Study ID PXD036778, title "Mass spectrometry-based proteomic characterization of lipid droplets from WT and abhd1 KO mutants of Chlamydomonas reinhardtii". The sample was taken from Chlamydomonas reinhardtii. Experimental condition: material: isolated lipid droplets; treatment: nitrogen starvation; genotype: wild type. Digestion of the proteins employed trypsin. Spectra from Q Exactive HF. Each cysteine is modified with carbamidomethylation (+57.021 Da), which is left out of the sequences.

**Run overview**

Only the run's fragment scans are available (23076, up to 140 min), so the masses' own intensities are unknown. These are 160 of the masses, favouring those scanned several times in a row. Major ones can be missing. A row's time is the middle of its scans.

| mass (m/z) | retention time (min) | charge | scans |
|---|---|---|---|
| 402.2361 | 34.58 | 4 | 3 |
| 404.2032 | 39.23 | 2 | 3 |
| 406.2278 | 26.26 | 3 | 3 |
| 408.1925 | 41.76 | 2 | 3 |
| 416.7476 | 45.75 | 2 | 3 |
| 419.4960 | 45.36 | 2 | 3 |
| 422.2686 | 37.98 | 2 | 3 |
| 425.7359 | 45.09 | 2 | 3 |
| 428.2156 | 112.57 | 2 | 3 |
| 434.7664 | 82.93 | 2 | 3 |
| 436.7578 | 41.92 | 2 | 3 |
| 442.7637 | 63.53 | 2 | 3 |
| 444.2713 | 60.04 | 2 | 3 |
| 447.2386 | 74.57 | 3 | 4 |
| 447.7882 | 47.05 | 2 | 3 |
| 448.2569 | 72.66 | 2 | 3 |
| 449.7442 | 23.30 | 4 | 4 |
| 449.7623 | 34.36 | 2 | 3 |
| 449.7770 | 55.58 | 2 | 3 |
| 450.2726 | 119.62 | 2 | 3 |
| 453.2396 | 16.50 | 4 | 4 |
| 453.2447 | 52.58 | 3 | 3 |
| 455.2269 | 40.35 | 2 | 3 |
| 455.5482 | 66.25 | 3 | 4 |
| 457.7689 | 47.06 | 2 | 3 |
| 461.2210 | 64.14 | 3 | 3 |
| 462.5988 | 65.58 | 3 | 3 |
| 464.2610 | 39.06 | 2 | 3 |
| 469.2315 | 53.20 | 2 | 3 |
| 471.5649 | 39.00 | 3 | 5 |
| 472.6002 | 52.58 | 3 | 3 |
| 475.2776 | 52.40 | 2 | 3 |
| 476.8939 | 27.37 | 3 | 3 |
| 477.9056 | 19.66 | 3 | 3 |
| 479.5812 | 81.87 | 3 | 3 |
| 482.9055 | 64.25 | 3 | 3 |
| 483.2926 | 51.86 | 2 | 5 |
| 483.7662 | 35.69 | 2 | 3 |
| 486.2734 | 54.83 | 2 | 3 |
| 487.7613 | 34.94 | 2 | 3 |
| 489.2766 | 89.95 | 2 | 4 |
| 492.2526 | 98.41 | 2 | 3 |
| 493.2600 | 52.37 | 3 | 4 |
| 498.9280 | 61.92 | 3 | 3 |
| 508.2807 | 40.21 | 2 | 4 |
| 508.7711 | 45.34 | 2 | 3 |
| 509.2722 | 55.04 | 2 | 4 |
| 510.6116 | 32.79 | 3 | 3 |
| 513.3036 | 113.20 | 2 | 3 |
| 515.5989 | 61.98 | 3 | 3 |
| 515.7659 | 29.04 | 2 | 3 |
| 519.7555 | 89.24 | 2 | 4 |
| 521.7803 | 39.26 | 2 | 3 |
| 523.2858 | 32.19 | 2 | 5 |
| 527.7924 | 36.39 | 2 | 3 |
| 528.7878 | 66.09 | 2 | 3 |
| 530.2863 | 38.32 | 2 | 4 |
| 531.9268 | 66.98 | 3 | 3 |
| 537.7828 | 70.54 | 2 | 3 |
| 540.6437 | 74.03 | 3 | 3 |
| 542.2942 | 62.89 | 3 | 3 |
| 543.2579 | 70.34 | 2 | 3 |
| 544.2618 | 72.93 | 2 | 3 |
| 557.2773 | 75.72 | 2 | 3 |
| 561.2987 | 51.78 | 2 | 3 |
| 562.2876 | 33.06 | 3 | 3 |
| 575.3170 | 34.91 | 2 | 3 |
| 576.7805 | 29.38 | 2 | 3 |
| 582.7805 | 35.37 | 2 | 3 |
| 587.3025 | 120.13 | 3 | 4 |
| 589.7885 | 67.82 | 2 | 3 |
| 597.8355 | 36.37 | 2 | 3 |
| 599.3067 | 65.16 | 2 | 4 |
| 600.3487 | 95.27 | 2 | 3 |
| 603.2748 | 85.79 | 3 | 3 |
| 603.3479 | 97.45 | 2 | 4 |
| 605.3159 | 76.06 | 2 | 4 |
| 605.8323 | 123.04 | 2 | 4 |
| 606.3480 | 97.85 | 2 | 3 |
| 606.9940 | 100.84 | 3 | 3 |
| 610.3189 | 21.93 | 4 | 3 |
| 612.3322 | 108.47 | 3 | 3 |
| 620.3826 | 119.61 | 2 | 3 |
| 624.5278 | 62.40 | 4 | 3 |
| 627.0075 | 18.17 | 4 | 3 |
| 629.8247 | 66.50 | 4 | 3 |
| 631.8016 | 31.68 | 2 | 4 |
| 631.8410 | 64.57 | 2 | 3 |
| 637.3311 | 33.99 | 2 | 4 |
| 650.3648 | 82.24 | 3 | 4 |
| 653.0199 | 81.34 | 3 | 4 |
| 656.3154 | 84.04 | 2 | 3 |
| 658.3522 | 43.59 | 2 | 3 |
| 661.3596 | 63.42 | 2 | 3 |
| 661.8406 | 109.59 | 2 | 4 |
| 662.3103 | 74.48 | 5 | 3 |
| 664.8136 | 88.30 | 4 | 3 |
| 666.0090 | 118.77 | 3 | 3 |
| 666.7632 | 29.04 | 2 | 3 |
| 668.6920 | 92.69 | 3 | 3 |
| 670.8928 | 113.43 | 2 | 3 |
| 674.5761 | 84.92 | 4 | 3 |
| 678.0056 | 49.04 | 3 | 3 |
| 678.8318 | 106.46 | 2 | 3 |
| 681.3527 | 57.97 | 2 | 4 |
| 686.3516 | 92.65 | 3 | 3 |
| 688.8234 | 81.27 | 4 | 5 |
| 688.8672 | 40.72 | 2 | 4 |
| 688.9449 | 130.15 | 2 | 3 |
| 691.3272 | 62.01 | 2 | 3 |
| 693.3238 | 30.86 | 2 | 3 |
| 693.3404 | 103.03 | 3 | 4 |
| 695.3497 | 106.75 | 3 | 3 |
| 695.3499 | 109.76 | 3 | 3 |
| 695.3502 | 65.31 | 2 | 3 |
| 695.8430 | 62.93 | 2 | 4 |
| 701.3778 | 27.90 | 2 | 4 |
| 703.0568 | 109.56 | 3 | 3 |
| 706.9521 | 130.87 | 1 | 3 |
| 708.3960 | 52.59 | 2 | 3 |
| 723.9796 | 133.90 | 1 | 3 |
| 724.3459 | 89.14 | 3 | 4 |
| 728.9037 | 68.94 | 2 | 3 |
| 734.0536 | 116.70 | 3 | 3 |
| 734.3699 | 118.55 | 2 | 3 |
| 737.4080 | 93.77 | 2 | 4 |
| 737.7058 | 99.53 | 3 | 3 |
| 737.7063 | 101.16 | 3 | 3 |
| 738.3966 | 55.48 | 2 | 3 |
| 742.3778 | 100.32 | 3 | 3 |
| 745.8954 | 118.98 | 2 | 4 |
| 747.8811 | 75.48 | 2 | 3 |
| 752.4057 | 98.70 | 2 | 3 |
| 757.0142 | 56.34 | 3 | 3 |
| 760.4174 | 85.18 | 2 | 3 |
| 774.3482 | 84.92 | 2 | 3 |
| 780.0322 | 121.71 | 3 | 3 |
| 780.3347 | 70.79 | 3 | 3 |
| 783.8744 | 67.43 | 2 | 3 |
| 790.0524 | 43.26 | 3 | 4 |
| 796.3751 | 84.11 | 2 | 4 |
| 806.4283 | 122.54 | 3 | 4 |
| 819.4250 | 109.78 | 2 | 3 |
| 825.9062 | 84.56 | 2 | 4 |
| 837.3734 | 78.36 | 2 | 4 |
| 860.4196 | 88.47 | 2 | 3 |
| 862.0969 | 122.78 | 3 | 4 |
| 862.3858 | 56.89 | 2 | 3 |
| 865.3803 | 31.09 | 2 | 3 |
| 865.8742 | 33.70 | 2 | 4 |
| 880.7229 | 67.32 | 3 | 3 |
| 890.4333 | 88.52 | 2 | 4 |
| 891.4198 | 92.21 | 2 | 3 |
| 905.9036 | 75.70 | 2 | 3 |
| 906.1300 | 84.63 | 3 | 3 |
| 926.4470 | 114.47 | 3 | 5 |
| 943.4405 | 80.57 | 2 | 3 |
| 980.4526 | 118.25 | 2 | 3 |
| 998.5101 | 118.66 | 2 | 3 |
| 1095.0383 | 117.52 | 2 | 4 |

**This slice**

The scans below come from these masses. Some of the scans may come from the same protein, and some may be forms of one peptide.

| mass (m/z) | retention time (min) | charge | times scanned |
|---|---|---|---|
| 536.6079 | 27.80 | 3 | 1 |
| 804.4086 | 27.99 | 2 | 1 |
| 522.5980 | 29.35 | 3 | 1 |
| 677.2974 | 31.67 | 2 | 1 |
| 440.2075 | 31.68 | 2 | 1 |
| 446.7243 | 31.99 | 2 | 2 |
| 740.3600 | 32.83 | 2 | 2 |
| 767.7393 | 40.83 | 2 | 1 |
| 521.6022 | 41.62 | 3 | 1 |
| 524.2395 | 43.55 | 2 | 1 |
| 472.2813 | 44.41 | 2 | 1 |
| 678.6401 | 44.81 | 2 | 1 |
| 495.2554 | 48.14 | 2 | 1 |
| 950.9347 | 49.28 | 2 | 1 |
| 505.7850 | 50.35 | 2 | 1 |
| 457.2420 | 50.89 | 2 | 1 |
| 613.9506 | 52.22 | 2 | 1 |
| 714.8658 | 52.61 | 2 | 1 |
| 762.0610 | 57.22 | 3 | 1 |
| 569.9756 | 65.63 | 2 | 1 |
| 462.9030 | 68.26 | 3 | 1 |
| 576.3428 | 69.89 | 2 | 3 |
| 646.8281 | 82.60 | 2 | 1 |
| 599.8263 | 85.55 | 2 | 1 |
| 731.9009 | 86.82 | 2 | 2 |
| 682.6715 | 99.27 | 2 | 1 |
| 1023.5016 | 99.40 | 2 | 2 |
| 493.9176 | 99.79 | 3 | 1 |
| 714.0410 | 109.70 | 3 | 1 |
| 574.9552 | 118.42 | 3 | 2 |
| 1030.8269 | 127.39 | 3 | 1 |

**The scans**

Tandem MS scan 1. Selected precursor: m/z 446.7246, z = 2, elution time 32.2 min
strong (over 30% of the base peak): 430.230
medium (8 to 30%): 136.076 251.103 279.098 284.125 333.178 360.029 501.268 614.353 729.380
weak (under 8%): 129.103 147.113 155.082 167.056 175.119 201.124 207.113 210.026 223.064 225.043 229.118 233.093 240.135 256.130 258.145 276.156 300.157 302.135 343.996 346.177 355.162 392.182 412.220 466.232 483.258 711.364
Candidate sequences:
- YDLAPGEK	confident
From: Uncharacterized protein (CHLRE_02g115900v5, A0A2K3E3A6)
Ion assignments:
| m/z | ion |
|---|---|
| 129.103 | y1-H2O |
| 136.076 | imm Y |
| 147.113 | y1 |
| 155.082 | internal PG |
| 201.124 | internal DL-CO |
| 229.118 | internal DL |
| 251.103 | a2 |
| 258.145 | y2-H2O |
| 276.156 | y2 |
| 279.098 | b2 |
| 284.125 | internal PGE |
| 300.157 | internal DLA |
| 333.178 | y3 |
| 355.162 | internal APGE |
| 392.182 | b3 |
| 412.220 | y4-H2O |
| 430.230 | y4 |
| 483.258 | y5-H2O |
| 501.268 | y5 |
| 614.353 | y6 |
| 711.364 | y7-H2O |
| 729.380 | y7 |

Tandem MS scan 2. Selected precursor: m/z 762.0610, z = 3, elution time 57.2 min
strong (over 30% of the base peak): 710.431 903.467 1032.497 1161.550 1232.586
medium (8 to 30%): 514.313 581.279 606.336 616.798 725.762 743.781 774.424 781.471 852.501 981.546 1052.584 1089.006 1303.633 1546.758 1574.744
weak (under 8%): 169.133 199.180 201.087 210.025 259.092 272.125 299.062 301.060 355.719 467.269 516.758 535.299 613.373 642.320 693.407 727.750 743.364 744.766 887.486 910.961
Candidate sequences:
- (pyro)-QAPVRAPAEEEAAEAAPVGGRPK	confident
From: Seipin (CHLRE_17g723850v5, A0A2K3CQH2)
Ion assignments:
| m/z | ion |
|---|---|
| 201.087 | internal AE |
| 259.092 | internal EE |
| 272.125 | internal EAA |
| 355.719 | y7 2+ |
| 467.269 | internal PVGGR |
| 514.313 | y5 |
| 516.758 | b10 2+ |
| 535.299 | b5 |
| 581.279 | b11 2+ |
| 606.336 | b6 |
| 613.373 | y6 |
| 616.798 | b12 2+ |
| 693.407 | y7-NH3 |
| 710.431 | y7 |
| 774.424 | b8 |
| 781.471 | y8 |
| 852.501 | y9 |
| 903.467 | b9 |
| 981.546 | y10 |
| 1052.584 | y11 |
| 1161.550 | b11 |
| 1232.586 | b12 |
| 1303.633 | b13 |
| 1546.758 | a16 |
| 1574.744 | b16 |

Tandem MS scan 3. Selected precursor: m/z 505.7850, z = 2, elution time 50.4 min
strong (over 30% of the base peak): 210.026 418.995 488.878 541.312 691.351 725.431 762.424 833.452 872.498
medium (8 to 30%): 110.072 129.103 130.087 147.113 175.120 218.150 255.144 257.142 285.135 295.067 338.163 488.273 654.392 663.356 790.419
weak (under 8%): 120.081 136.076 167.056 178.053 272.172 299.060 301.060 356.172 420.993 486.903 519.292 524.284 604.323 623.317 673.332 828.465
Candidate sequences:
- HFALPATPR isolated at M+1	confident
From: Metaxin (CHLRE_03g177900v5, A0A2K3DXJ3)
Ion assignments:
| m/z | ion |
|---|---|
| 110.072 | imm H |
| 120.081 | imm F |
| 175.120 | y1 |
| 255.144 | y2-NH3 |
| 257.142 | a2 |
| 272.172 | y2 |
| 285.135 | b2 |
| 338.163 | b3-H2O |
| 356.172 | b3 |
| 524.284 | y5-NH3 |
| 541.312 | y5 |
| 654.392 | y6 |
| 725.431 | y7 |
| 872.498 | y8 |

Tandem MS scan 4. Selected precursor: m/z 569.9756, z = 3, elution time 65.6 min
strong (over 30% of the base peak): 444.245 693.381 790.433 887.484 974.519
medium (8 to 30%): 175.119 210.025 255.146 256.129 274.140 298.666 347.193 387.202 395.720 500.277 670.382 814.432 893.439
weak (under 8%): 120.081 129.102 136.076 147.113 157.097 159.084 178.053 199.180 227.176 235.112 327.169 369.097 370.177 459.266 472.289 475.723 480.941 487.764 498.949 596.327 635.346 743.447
Candidate sequences:
- SSVLLAYSPPPHAAAAR	confident
From: Uncharacterized protein (CHLRE_08g358552v5, A0A2K3DG91)
Ion assignments:
| m/z | ion |
|---|---|
| 136.076 | imm Y |
| 175.119 | y1 |
| 199.180 | internal LL-CO |
| 227.176 | internal LL |
| 256.129 | b3-H2O |
| 274.140 | b3 |
| 298.666 | y6 2+ |
| 347.193 | y7 2+ |
| 387.202 | y8-NH3 2+ |
| 395.720 | y8 2+ |
| 444.245 | y9 2+ |
| 459.266 | y5 |
| 487.764 | y10 2+ |
| 596.327 | y6 |
| 693.381 | y7 |
| 790.433 | y8 |
| 887.484 | y9 |
| 974.519 | y10 |

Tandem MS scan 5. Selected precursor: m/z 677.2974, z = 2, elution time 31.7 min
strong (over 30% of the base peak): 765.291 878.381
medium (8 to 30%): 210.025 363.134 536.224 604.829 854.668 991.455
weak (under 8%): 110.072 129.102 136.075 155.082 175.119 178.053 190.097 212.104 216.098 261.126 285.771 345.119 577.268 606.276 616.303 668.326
Candidate sequences:
- TNM(ox)LLGGDNCSR	confident
From: ADP-ribosylglycohydrolase (CHLRE_11g477950v5, A0A2K3D8I0)
Ion assignments:
| m/z | ion |
|---|---|
| 175.119 | y1 |
| 216.098 | b2 |
| 261.126 | internal M(ox)L |
| 345.119 | b3-H2O |
| 363.134 | b3 |
| 536.224 | y4 |
| 765.291 | y7 |
| 878.381 | y8 |
| 991.455 | y9 |

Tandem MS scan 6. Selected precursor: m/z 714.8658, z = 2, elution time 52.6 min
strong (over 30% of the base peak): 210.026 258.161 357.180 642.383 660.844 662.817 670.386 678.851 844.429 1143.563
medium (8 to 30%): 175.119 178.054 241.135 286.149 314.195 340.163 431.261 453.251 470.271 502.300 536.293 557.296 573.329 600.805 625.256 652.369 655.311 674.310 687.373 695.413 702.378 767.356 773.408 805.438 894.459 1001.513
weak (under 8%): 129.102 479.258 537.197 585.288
Candidate sequences:
- WVAANNAEAAAAAAK	confident
From: Seipin (CHLRE_17g723850v5, A0A2K3CQH2)
Ion assignments:
| m/z | ion |
|---|---|
| 129.102 | y1-H2O |
| 258.161 | a2 |
| 431.261 | y5 |
| 502.300 | y6 |
| 573.329 | y7 |
| 702.378 | y8 |
| 773.408 | y9 |
| 1001.513 | y11 |
| 1143.563 | y13 |

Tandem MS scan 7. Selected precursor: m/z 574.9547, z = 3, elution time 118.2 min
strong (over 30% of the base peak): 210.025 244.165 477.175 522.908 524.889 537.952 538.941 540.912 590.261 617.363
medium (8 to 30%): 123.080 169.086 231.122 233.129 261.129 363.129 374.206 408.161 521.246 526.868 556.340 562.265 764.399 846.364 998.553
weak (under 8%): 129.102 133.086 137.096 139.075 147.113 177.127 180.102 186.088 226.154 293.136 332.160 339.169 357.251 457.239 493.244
Candidate sequences:
- SM(ox)QNLANALM(ox)PYLPK	confident
From: a variant or close relative of Uncharacterized protein (CHLRE_02g115900v5, A0A2K3E3A6)
Ion assignments:
| m/z | ion |
|---|---|
| 129.102 | y1-H2O |
| 147.113 | y1 |
| 226.154 | y2-H2O |
| 244.165 | y2 |
| 357.251 | y3 |
| 363.129 | b3 |
| 374.206 | internal PYL |
| 408.161 | internal M(ox)PY |
| 477.175 | b4 |
| 562.265 | a5 |
| 590.261 | b5 |
| 617.363 | y5 |
| 764.399 | y6 |
| 846.364 | b8 |

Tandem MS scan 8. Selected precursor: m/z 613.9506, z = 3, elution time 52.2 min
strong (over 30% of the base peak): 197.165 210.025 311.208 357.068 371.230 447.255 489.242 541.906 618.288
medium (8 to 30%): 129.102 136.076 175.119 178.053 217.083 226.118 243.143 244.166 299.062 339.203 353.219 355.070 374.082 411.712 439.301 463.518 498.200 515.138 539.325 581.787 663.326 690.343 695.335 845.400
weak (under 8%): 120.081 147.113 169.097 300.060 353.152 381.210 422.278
Candidate sequences:
- TDVEKFCNNIEAGEGR isolated at M+1	fairly confident
From: Golgi apparatus protein 1 (CHLRE_12g512000v5, A0A2K3D2H8)
Ion assignments:
| m/z | ion |
|---|---|
| 120.081 | imm F |
| 175.119 | y1 |
| 217.083 | b2 |
| 489.242 | y5 |
| 618.288 | y6 |

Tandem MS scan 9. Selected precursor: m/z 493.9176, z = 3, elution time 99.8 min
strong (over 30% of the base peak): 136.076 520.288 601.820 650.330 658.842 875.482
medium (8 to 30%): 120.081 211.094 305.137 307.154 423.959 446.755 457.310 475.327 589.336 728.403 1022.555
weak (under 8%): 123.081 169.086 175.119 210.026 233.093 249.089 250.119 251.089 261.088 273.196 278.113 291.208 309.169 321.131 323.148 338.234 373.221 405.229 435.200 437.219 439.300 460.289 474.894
Candidate sequences:
- YNYFFRELTAR	confident
From: Uncharacterized protein (CHLRE_12g483850v5, A0A2K3D1M1)
Ion assignments:
| m/z | ion |
|---|---|
| 120.081 | imm F |
| 136.076 | imm Y |
| 175.119 | y1 |
| 250.119 | a2 |
| 261.088 | b2-NH3 |
| 278.113 | b2 |
| 373.221 | y6 2+ |
| 446.755 | y7 2+ |
| 460.289 | y4 |
| 520.288 | y8 2+ |
| 589.336 | y5 |
| 601.820 | y9 2+ |
| 650.330 | y10-NH3 2+ |
| 658.842 | y10 2+ |
| 728.403 | y6-NH3 |
| 875.482 | y7-NH3 |

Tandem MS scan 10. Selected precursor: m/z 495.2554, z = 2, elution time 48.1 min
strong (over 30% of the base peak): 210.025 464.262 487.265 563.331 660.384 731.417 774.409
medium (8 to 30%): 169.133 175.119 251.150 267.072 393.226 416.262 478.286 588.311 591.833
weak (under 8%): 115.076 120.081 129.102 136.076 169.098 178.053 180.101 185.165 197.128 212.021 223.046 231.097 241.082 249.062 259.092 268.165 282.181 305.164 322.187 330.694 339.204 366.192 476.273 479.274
Candidate sequences:
- EEAPVAAFR	confident
From: Seipin (CHLRE_17g723850v5, A0A2K3CQH2)
Ion assignments:
| m/z | ion |
|---|---|
| 120.081 | imm F |
| 169.098 | internal AP |
| 169.133 | internal PV-CO |
| 175.119 | y1 |
| 197.128 | internal PV |
| 231.097 | a2 |
| 241.082 | b2-H2O |
| 259.092 | b2 |
| 268.165 | internal APV |
| 305.164 | y2-NH3 |
| 322.187 | y2 |
| 330.694 | y6 2+ |
| 339.204 | internal APVA |
| 393.226 | y3 |
| 464.262 | y4 |
| 563.331 | y5 |
| 660.384 | y6 |
| 731.417 | y7 |

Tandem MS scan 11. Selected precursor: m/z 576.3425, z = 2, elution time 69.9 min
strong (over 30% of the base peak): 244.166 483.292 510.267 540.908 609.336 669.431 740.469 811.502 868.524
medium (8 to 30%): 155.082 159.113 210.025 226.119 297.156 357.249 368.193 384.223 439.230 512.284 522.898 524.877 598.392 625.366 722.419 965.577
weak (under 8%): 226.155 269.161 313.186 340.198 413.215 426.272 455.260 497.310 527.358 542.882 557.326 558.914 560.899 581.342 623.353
Candidate sequences:
- SVPGAAAAAVLPK	confident
From: Seipin (CHLRE_17g723850v5, A0A2K3CQH2)
Ion assignments:
| m/z | ion |
|---|---|
| 155.082 | internal PG |
| 159.113 | a2 |
| 226.119 | internal PGA |
| 226.155 | y2-H2O |
| 244.166 | y2 |
| 297.156 | internal PGAA |
| 313.186 | internal AAAV |
| 357.249 | y3 |
| 368.193 | internal PGAAA |
| 439.230 | internal PGAAAA |
| 483.292 | y11 2+ |
| 527.358 | y5 |
| 598.392 | y6 |
| 669.431 | y7 |
| 740.469 | y8 |
| 811.502 | y9 |
| 868.524 | y10 |
| 965.577 | y11 |

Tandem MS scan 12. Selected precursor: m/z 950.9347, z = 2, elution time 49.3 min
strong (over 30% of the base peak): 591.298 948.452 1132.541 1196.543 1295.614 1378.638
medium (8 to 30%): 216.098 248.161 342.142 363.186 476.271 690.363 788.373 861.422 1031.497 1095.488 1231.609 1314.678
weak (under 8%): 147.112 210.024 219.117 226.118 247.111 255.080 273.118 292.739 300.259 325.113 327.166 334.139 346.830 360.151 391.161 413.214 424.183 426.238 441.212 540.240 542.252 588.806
Candidate sequences:
- SQGSVM(ox)VTM(ox)SGNVDIDTK	confident
From: Uncharacterized protein (CHLRE_02g115900v5, A0A2K3E3A6)
Ion assignments:
| m/z | ion |
|---|---|
| 147.112 | y1 |
| 216.098 | b2 |
| 219.117 | internal VM(ox)-CO |
| 247.111 | internal VM(ox) |
| 248.161 | y2 |
| 273.118 | b3 |
| 334.139 | internal SVM(ox) |
| 342.142 | b4-H2O |
| 360.151 | b4 |
| 363.186 | y3 |
| 391.161 | internal GSVM(ox) |
| 441.212 | b5-H2O |
| 476.271 | y4 |
| 542.252 | b6-CH4SO |
| 591.298 | y5 |
| 690.363 | y6 |
| 861.422 | y8 |
| 948.452 | y9 |
| 1031.497 | y10-CH4SO |
| 1095.488 | y10 |
| 1132.541 | y11-CH4SO |
| 1196.543 | y11 |
| 1231.609 | y12-CH4SO |
| 1295.614 | y12 |
| 1378.638 | y13-CH4SO |

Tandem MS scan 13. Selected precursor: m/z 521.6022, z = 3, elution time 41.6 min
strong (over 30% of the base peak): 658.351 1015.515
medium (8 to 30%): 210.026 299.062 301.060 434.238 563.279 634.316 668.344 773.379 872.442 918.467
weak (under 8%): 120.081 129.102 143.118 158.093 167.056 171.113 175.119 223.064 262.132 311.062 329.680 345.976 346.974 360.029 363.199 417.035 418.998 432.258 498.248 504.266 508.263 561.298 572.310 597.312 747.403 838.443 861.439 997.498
Candidate sequences:
- NAFSKPGNLAEATSR	confident
From: PRA1 family protein (CHLRE_01g012500v5, A0A2K3E5J8)
Ion assignments:
| m/z | ion |
|---|---|
| 120.081 | imm F |
| 158.093 | a2 |
| 175.119 | y1 |
| 363.199 | y3 |
| 434.238 | y4 |
| 508.263 | y10 2+ |
| 563.279 | y5 |
| 572.310 | y11 2+ |
| 634.316 | y6 |
| 747.403 | y7 |
| 861.439 | y8 |
| 918.467 | y9 |
| 997.498 | y10-H2O |
| 1015.515 | y10 |

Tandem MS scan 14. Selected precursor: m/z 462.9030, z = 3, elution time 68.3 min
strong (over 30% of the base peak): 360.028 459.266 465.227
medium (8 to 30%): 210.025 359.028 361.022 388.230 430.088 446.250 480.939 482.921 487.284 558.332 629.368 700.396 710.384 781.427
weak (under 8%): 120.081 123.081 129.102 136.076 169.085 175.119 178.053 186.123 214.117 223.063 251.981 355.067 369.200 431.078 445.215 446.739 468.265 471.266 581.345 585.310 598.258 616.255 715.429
Candidate sequences:
- NVDADTAAAVAAAAR	confident
From: Uncharacterized protein (CHLRE_08g358552v5, A0A2K3DG91)
Ion assignments:
| m/z | ion |
|---|---|
| 175.119 | y1 |
| 186.123 | a2 |
| 214.117 | b2 |
| 388.230 | y4 |
| 459.266 | y5 |
| 558.332 | y6 |
| 616.255 | b6 |
| 629.368 | y7 |
| 700.396 | y8 |

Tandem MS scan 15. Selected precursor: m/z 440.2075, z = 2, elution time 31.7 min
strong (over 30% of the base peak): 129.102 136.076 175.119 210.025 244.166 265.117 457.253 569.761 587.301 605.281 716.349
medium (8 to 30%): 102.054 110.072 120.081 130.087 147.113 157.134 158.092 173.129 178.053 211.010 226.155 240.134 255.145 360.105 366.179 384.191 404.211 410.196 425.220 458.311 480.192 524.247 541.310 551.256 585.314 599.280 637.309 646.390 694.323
Candidate sequences:
- YEDDLPK	confident
From: Uncharacterized protein (CHLRE_11g467535v5, A8JF47)
Ion assignments:
| m/z | ion |
|---|---|
| 102.054 | imm E |
| 129.102 | y1-H2O |
| 130.087 | y1-NH3 |
| 136.076 | imm Y |
| 147.113 | y1 |
| 226.155 | y2-H2O |
| 244.166 | y2 |
| 265.117 | a2 |
| 360.105 | internal EDD |
| 587.301 | y5 |
| 716.349 | y6 |

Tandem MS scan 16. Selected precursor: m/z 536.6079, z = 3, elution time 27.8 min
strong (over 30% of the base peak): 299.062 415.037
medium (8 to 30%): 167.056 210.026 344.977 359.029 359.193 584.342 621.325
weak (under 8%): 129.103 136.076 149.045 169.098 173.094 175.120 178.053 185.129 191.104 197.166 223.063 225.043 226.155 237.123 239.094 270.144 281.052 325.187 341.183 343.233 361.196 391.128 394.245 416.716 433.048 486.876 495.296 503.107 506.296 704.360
Candidate sequences:
- KITYDM(ox)QQPKPATA	fairly confident
From: Mitochondrial pyruvate carrier (CHLRE_10g433400v5, A0A2K3DA07)
Ion assignments:
| m/z | ion |
|---|---|
| 136.076 | imm Y |
| 173.094 | y2-H2O |
| 191.104 | y2 |
| 341.183 | y4-H2O |
| 343.233 | b3 |
| 359.193 | y4 |
| 506.296 | b4 |
| 584.342 | y6 |
| 621.325 | b5 |
| 704.360 | b6-CH4SO |

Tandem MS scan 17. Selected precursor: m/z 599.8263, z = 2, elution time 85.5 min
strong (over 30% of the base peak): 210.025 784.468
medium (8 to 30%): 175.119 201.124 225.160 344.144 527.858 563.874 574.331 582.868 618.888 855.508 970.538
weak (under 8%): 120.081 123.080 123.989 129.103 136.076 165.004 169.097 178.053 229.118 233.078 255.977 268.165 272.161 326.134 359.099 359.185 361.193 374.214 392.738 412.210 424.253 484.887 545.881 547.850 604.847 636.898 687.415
Candidate sequences:
- DLDAPLSLAQR	confident
From: Metaxin (CHLRE_03g177900v5, A0A2K3DXJ3)
Ion assignments:
| m/z | ion |
|---|---|
| 169.097 | internal AP |
| 175.119 | y1 |
| 201.124 | a2 |
| 229.118 | b2 |
| 272.161 | internal SLA |
| 326.134 | b3-H2O |
| 344.144 | b3 |
| 374.214 | y3 |
| 392.738 | y7 2+ |
| 574.331 | y5 |
| 687.415 | y6 |
| 784.468 | y7 |
| 855.508 | y8 |
| 970.538 | y9 |

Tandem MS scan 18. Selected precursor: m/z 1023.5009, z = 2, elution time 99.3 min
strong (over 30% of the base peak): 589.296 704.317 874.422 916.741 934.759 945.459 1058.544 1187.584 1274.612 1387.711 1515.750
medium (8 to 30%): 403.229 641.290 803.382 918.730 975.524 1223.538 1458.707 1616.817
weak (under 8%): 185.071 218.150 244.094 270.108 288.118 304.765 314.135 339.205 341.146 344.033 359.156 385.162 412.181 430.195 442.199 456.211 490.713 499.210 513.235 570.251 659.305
Candidate sequences:
- ASEAATGALSEIAAVDGEGGAAK	confident
From: ADP-ribosylglycohydrolase (CHLRE_11g477950v5, A0A2K3D8I0)
Ion assignments:
| m/z | ion |
|---|---|
| 218.150 | y2 |
| 244.094 | internal GEG |
| 270.108 | b3-H2O |
| 288.118 | b3 |
| 341.146 | b4-H2O |
| 359.156 | b4 |
| 403.229 | y5 |
| 412.181 | b5-H2O |
| 430.195 | b5 |
| 513.235 | b6-H2O |
| 570.251 | b7-H2O |
| 589.296 | y7 |
| 641.290 | b8-H2O |
| 659.305 | b8 |
| 704.317 | y8 |
| 803.382 | y9 |
| 874.422 | y10 |
| 945.459 | y11 |
| 1058.544 | y12 |
| 1187.584 | y13 |
| 1274.612 | y14 |
| 1387.711 | y15 |
| 1515.750 | y17 |
| 1616.817 | y18 |

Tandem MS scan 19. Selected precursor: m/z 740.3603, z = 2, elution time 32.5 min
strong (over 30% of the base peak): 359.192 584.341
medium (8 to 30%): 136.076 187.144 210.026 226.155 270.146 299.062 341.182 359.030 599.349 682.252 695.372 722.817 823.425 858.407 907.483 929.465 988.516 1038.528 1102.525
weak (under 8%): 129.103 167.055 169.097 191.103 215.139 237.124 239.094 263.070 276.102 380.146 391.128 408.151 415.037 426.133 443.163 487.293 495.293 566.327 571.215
Compared with scan 16, this peptide measures about 128.10 Da lighter. Recurring here: that scan's y2, y4 and y6. Shifted by that mass: scan 16's b3 to 215.139 (b2 here).
Candidate sequences:
- ITYDM(ox)QQPKPATA	confident
From: Mitochondrial pyruvate carrier (CHLRE_10g433400v5, A0A2K3DA07)
Ion assignments:
| m/z | ion |
|---|---|
| 136.076 | imm Y |
| 169.097 | internal PA |
| 187.144 | a2 |
| 191.103 | y2 |
| 215.139 | b2 |
| 226.155 | internal PK |
| 263.070 | internal DM(ox) |
| 270.146 | internal PAT |
| 276.102 | internal M(ox)Q |
| 341.182 | y4-H2O |
| 359.192 | y4 |
| 380.146 | internal TYD |
| 391.128 | internal DM(ox)Q |
| 426.133 | internal YDM(ox) |
| 487.293 | y5 |
| 495.293 | internal PKPAT |
| 566.327 | y6-H2O |
| 584.341 | y6 |
| 695.372 | y7-NH3 |
| 823.425 | y8-NH3 |
| 1038.528 | y10-CH4SO |
| 1102.525 | y10 |

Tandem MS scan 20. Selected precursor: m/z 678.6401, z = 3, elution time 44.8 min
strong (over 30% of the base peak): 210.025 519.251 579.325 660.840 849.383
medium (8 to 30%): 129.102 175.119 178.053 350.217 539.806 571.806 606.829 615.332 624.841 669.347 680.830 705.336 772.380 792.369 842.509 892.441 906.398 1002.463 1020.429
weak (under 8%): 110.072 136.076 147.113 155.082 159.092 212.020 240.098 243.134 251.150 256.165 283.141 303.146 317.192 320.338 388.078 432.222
Candidate sequences:
- AALEQGAGGSGGGGGGGSWSDAAR isolated at M+1	fairly confident
From: Metaxin (CHLRE_03g177900v5, A0A2K3DXJ3)
Ion assignments:
| m/z | ion |
|---|---|
| 159.092 | imm W |
| 175.119 | y1 |
| 256.165 | b3 |
| 317.192 | y3 |
| 432.222 | y4 |
| 519.251 | y5 |
| 705.336 | y6 |
| 792.369 | y7 |
| 849.383 | y8 |
| 906.398 | y9 |

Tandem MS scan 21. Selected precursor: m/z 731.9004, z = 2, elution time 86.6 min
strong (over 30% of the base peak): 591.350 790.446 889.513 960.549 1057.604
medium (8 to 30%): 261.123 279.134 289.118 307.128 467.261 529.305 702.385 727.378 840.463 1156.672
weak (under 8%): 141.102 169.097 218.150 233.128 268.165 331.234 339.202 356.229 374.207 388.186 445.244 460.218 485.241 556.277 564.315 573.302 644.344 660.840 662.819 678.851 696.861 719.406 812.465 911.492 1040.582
Candidate sequences: unknown

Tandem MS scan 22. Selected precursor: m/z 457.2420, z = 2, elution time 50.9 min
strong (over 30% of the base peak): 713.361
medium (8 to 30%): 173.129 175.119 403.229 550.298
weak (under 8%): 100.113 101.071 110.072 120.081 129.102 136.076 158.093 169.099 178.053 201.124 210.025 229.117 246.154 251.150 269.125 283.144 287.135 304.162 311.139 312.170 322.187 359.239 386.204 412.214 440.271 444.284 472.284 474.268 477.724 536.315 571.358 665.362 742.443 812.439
Candidate sequences:
- TVYFVER	confident
From: Protein TIC 20 (CHLRE_08g379650v5, A8IZ79)
Ion assignments:
| m/z | ion |
|---|---|
| 120.081 | imm F |
| 136.076 | imm Y |
| 158.093 | y1-NH3 |
| 173.129 | a2 |
| 175.119 | y1 |
| 201.124 | b2 |
| 229.117 | internal VE |
| 283.144 | internal YF-CO |
| 287.135 | y2-NH3 |
| 304.162 | y2 |
| 311.139 | internal YF |
| 386.204 | y3-NH3 |
| 403.229 | y3 |
| 550.298 | y4 |
| 713.361 | y5 |

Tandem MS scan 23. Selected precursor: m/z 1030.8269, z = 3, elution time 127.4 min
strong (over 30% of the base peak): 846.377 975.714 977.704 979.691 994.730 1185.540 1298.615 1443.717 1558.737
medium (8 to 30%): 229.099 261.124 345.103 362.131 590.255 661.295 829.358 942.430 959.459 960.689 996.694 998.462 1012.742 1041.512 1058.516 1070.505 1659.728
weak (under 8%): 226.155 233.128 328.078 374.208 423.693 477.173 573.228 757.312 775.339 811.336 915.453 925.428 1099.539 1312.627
Candidate sequences:
- SM(ox)QNLANALVPYLPKPSSGGDSSGIDINND	fairly confident
From: Uncharacterized protein (CHLRE_02g115900v5, A0A2K3E3A6)
Ion assignments:
| m/z | ion |
|---|---|
| 345.103 | y3-NH3 |
| 362.131 | y3 |
| 374.208 | internal PYL |
| 477.173 | b4 |
| 573.228 | b5-NH3 |
| 590.255 | b5 |
| 661.295 | b6 |
| 775.339 | b7 |
| 829.358 | b8-NH3 |
| 846.377 | b8 |
| 942.430 | b9-NH3 |
| 959.459 | b9 |
| 1041.512 | b10-NH3 |
| 1058.516 | b10 |
| 1070.505 | b21-NH3 2+ |
| 1659.728 | y17 |

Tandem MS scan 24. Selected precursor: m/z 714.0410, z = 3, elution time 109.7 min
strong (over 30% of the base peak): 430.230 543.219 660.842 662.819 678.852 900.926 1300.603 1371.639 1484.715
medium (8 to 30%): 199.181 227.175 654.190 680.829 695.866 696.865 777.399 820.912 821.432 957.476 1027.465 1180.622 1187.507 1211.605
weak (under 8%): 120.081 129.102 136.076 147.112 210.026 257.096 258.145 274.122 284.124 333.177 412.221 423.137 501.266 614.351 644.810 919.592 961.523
Relative to scan 1, this peptide measures about 1247.67 Da heavier. Shared peaks include that scan's y1, y3, y4, y5 and y6.
Candidate sequences:
- LLICSYGAITRYDLAPGEK	confident
From: Uncharacterized protein (CHLRE_02g115900v5, A0A2K3E3A6)
Ion assignments:
| m/z | ion |
|---|---|
| 129.102 | y1-H2O |
| 136.076 | imm Y |
| 147.112 | y1 |
| 199.181 | a2 |
| 227.175 | b2 |
| 258.145 | y2-H2O |
| 284.124 | internal PGE |
| 333.177 | y3 |
| 412.221 | y4-H2O |
| 430.230 | y4 |
| 501.266 | y5 |
| 614.351 | y6 |
| 695.866 | y13 2+ |
| 777.399 | y14 2+ |
| 820.912 | y15 2+ |
| 900.926 | y16 2+ |
| 957.476 | y17 2+ |

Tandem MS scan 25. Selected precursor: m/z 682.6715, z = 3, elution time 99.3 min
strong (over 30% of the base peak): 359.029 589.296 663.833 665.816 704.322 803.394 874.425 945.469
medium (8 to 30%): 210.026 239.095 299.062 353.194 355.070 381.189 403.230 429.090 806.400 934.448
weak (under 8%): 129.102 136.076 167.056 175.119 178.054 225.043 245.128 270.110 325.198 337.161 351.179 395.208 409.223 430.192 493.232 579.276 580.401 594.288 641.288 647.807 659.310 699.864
The same neutral mass as scan 18, at another charge and at about the same time. Recurring here: scan 18's b5, b8, y5, y7, y8, y9, y10 and y11.
Candidate sequences:
- ASEAATGALSEIAAVDGEGGAAK	fairly confident
From: ADP-ribosylglycohydrolase (CHLRE_11g477950v5, A0A2K3D8I0)
Ion assignments:
| m/z | ion |
|---|---|
| 129.102 | y1-H2O |
| 270.110 | b3-H2O |
| 403.230 | y5 |
| 430.192 | b5 |
| 589.296 | y7 |
| 594.288 | y13 2+ |
| 641.288 | b8-H2O |
| 659.310 | b8 |
| 704.322 | y8 |
| 803.394 | y9 |
| 874.425 | y10 |
| 945.469 | y11 |

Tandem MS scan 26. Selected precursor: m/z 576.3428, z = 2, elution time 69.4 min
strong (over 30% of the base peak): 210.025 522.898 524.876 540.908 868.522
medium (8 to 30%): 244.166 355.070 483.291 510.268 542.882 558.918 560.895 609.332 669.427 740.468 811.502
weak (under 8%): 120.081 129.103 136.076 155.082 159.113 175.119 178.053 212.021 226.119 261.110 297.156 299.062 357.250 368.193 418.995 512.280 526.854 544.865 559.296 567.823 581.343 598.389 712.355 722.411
The same precursor as scan 11. Recurring here: scan 11's y2, y3, y6, y7, y8, y9, y10 and y11 2+.
Candidate sequences:
- SVPGAAAAAVLPK	confident
From: Seipin (CHLRE_17g723850v5, A0A2K3CQH2)
Ion assignments:
| m/z | ion |
|---|---|
| 129.103 | y1-H2O |
| 159.113 | a2 |
| 226.119 | internal PGA |
| 244.166 | y2 |
| 297.156 | internal PGAA |
| 357.250 | y3 |
| 368.193 | internal PGAAA |
| 483.291 | y11 2+ |
| 567.823 | parent-NH3 2+ |
| 598.389 | y6 |
| 669.427 | y7 |
| 740.468 | y8 |
| 811.502 | y9 |
| 868.522 | y10 |

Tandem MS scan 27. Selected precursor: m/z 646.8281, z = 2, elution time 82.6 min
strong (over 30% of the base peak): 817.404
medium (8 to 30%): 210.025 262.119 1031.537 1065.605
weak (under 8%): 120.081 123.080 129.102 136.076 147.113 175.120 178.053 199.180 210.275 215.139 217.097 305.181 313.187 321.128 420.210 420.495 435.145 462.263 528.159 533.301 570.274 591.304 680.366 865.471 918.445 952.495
Candidate sequences:
- FNLTPEELSSR	confident
From: Syntaxin 6 (CHLRE_06g290100v5, Q8S4W5)
Ion assignments:
| m/z | ion |
|---|---|
| 120.081 | imm F |
| 175.120 | y1 |
| 215.139 | internal LT |
| 262.119 | b2 |
| 462.263 | y4 |
| 591.304 | y5 |
| 817.404 | y7 |
| 918.445 | y8 |
| 1031.537 | y9 |

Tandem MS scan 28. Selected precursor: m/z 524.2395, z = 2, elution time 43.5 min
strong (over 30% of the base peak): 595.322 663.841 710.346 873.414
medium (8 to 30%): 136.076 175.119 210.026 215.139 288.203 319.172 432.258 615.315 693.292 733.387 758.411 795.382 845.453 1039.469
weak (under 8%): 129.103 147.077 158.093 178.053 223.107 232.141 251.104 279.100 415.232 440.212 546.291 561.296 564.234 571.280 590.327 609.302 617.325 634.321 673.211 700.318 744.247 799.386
Candidate sequences:
- SSYDYLGSR	confident
From: Uncharacterized protein (CHLRE_08g358552v5, A0A2K3DG91)
Ion assignments:
| m/z | ion |
|---|---|
| 136.076 | imm Y |
| 147.077 | a2 |
| 158.093 | y1-NH3 |
| 175.119 | y1 |
| 223.107 | internal SY-CO |
| 251.104 | internal SY |
| 279.100 | internal YD |
| 319.172 | y3 |
| 415.232 | y4-NH3 |
| 432.258 | y4 |
| 595.322 | y5 |
| 710.346 | y6 |
| 873.414 | y7 |

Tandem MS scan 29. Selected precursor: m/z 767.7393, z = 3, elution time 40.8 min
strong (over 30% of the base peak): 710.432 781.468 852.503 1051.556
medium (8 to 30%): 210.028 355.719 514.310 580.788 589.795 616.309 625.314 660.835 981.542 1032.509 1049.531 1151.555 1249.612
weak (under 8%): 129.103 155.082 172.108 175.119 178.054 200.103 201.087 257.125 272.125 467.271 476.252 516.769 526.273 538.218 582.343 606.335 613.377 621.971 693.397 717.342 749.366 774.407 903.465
Relative to scan 2, this peptide measures about 17.03 Da heavier. Recurring here: scan 2's y5, y6, y7, y7 2+, y8, y9 and y10. Moved by the same mass, divided by the ion's charge: that scan's b11 2+ to 589.795, b12 to 1249.612, b12 2+ to 625.314.
Candidate sequences:
- QAPVRAPAEEEAAEAAPVGGRPK	fairly confident
From: Seipin (CHLRE_17g723850v5, A0A2K3CQH2)
Ion assignments:
| m/z | ion |
|---|---|
| 129.103 | y1-H2O |
| 172.108 | a2 |
| 200.103 | b2 |
| 201.087 | internal AE |
| 272.125 | internal EAA |
| 355.719 | y7 2+ |
| 467.271 | internal PVGGR |
| 514.310 | y5 |
| 580.788 | b11-H2O 2+ |
| 589.795 | b11 2+ |
| 606.335 | b6-NH3 |
| 613.377 | y6 |
| 616.309 | b12-H2O 2+ |
| 625.314 | b12 2+ |
| 660.835 | b13 2+ |
| 693.397 | y7-NH3 |
| 710.432 | y7 |
| 781.468 | y8 |
| 852.503 | y9 |
| 903.465 | b9-NH3 |
| 981.542 | y10 |
| 1032.509 | b10-NH3 |
| 1049.531 | b10 |
| 1051.556 | y21 2+ |
| 1249.612 | b12 |

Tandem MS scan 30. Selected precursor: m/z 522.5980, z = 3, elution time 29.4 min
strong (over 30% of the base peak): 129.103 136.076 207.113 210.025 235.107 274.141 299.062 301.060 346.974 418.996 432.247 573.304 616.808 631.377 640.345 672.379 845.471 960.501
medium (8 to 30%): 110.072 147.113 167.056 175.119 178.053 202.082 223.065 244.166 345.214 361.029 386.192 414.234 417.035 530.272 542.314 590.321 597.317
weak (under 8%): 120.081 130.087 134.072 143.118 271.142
Candidate sequences:
- YAVSGGADDVAKSPTK	confident
From: C-CAP/cofactor C-like domain-containing protein (CHLRE_03g205750v5, A0A2K3DZ21)
Ion assignments:
| m/z | ion |
|---|---|
| 129.103 | y1-H2O |
| 130.087 | y1-NH3 |
| 136.076 | imm Y |
| 147.113 | y1 |
| 202.082 | internal SGG |
| 207.113 | a2 |
| 235.107 | b2 |
| 345.214 | y3 |
| 414.234 | y4-H2O |
| 432.247 | y4 |
| 616.808 | y13 2+ |
| 631.377 | y6 |
| 845.471 | y8 |
| 960.501 | y9 |

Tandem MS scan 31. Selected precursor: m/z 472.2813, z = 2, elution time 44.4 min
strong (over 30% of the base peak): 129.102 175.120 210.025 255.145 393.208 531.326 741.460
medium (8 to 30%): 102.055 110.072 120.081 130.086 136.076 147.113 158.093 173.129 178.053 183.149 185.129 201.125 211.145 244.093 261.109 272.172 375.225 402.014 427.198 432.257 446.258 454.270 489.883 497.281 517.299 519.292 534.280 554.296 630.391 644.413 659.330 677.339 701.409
Candidate sequences:
- TTPLVISGR	confident
From: PRA1 family protein (CHLRE_01g012500v5, A0A2K3E5J8)
Ion assignments:
| m/z | ion |
|---|---|
| 158.093 | y1-NH3 |
| 175.120 | y1 |
| 432.257 | y4 |
| 531.326 | y5 |
| 644.413 | y6 |
| 741.460 | y7 |

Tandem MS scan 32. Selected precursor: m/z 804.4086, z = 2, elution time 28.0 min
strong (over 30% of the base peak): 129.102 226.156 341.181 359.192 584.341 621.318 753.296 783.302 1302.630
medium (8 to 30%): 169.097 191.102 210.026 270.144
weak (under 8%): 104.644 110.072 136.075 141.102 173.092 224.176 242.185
The same neutral mass as scan 16, in a different charge state and at about the same time. Shared peaks include scan 16's b5, y2, y4 and y6.
Candidate sequences:
- KITYDM(ox)QQPKPATA	fairly confident
From: Mitochondrial pyruvate carrier (CHLRE_10g433400v5, A0A2K3DA07)
Ion assignments:
| m/z | ion |
|---|---|
| 136.075 | imm Y |
| 141.102 | internal PA-CO |
| 169.097 | internal PA |
| 173.092 | y2-H2O |
| 191.102 | y2 |
| 224.176 | b2-H2O |
| 226.156 | internal PK |
| 242.185 | b2 |
| 270.144 | internal PAT |
| 341.181 | y4-H2O |
| 359.192 | y4 |
| 584.341 | y6 |
| 621.318 | b5 |
| 1302.630 | y12-CH4SO |

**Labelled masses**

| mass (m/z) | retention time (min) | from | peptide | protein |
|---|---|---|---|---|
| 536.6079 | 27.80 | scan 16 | KITYDM(ox)QQPKPATA | Mitochondrial pyruvate carrier (A0A2K3DA07) |
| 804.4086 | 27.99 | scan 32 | KITYDM(ox)QQPKPATA | Mitochondrial pyruvate carrier (A0A2K3DA07) |
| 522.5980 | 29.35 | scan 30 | YAVSGGADDVAKSPTK | C-CAP/cofactor C-like domain-containing protein (A0A2K3DZ21) |
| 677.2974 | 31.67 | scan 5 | TNM(ox)LLGGDNCSR | ADP-ribosylglycohydrolase (A0A2K3D8I0) |
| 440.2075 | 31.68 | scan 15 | YEDDLPK | Uncharacterized protein (A8JF47) |
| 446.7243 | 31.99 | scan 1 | YDLAPGEK | Uncharacterized protein (A0A2K3E3A6) |
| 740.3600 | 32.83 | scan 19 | ITYDM(ox)QQPKPATA | Mitochondrial pyruvate carrier (A0A2K3DA07) |
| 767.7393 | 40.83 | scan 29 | QAPVRAPAEEEAAEAAPVGGRPK | Seipin (A0A2K3CQH2) |
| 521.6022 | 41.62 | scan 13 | NAFSKPGNLAEATSR | PRA1 family protein (A0A2K3E5J8) |
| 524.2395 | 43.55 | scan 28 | SSYDYLGSR | Uncharacterized protein (A0A2K3DG91) |
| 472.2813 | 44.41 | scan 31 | TTPLVISGR | PRA1 family protein (A0A2K3E5J8) |
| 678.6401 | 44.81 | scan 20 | AALEQGAGGSGGGGGGGSWSDAAR isolated at M+1 | Metaxin (A0A2K3DXJ3) |
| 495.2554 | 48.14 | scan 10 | EEAPVAAFR | Seipin (A0A2K3CQH2) |
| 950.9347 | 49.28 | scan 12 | SQGSVM(ox)VTM(ox)SGNVDIDTK | Uncharacterized protein (A0A2K3E3A6) |
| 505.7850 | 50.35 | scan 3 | HFALPATPR isolated at M+1 | Metaxin (A0A2K3DXJ3) |
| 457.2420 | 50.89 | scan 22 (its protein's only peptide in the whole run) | TVYFVER | Protein TIC 20 (A8IZ79) (rests on one peptide) |
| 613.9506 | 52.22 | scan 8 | TDVEKFCNNIEAGEGR isolated at M+1 | Golgi apparatus protein 1 (A0A2K3D2H8) |
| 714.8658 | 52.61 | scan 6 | WVAANNAEAAAAAAK | Seipin (A0A2K3CQH2) |
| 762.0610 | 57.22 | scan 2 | (pyro)-QAPVRAPAEEEAAEAAPVGGRPK | Seipin (A0A2K3CQH2) |
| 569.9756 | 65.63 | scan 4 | SSVLLAYSPPPHAAAAR | Uncharacterized protein (A0A2K3DG91) |
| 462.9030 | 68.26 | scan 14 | NVDADTAAAVAAAAR | Uncharacterized protein (A0A2K3DG91) |
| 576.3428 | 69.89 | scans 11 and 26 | SVPGAAAAAVLPK | Seipin (A0A2K3CQH2) |
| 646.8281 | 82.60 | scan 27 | FNLTPEELSSR | Syntaxin 6 (Q8S4W5) |
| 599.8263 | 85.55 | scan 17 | DLDAPLSLAQR | Metaxin (A0A2K3DXJ3) |
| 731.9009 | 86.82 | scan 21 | unassigned | - |
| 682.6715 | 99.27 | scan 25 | ASEAATGALSEIAAVDGEGGAAK | ADP-ribosylglycohydrolase (A0A2K3D8I0) |
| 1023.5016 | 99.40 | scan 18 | ASEAATGALSEIAAVDGEGGAAK | ADP-ribosylglycohydrolase (A0A2K3D8I0) |
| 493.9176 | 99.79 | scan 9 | YNYFFRELTAR | Uncharacterized protein (A0A2K3D1M1) |
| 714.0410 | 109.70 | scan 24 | LLICSYGAITRYDLAPGEK | Uncharacterized protein (A0A2K3E3A6) |
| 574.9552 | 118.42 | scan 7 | SM(ox)QNLANALM(ox)PYLPK | a variant or close relative of Uncharacterized protein (A0A2K3E3A6) |
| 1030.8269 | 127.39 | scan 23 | SM(ox)QNLANALVPYLPKPSSGGDSSGIDINND | Uncharacterized protein (A0A2K3E3A6) |

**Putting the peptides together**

- Scans 1, 7, 12, 23 and 24: 5 peptides of Uncharacterized protein (CHLRE_02g115900v5, A0A2K3E3A6) or of its close relatives.
- Scans 2, 6, 10, 11, 26 and 29: 4 peptides of Seipin (CHLRE_17g723850v5, A0A2K3CQH2). These scans cover residues 84-96, 188-196, 273-287 and 443-465 of its 600 residues.
- Scans 3, 17 and 20: 3 peptides of Metaxin (CHLRE_03g177900v5, A0A2K3DXJ3). These scans cover residues 87-97 and 240-272 of its 346 residues.
- Scans 4, 14 and 28: 3 peptides of Uncharacterized protein (CHLRE_08g358552v5, A0A2K3DG91). These scans cover residues 54-62, 321-337 and 479-493 of its 508 residues.
- Scans 5, 18 and 25: 2 peptides of ADP-ribosylglycohydrolase (CHLRE_11g477950v5, A0A2K3D8I0). These scans cover residues 282-293 and 950-972 of its 1011 residues.
- Scans 13 and 31: 2 peptides of PRA1 family protein (CHLRE_01g012500v5, A0A2K3E5J8). These scans cover residues 54-68 and 117-125 of its 205 residues.
- Scans 16, 19 and 32: 2 peptides of Mitochondrial pyruvate carrier (CHLRE_10g433400v5, A0A2K3DA07). These scans cover residues 93-106 of its 106 residues.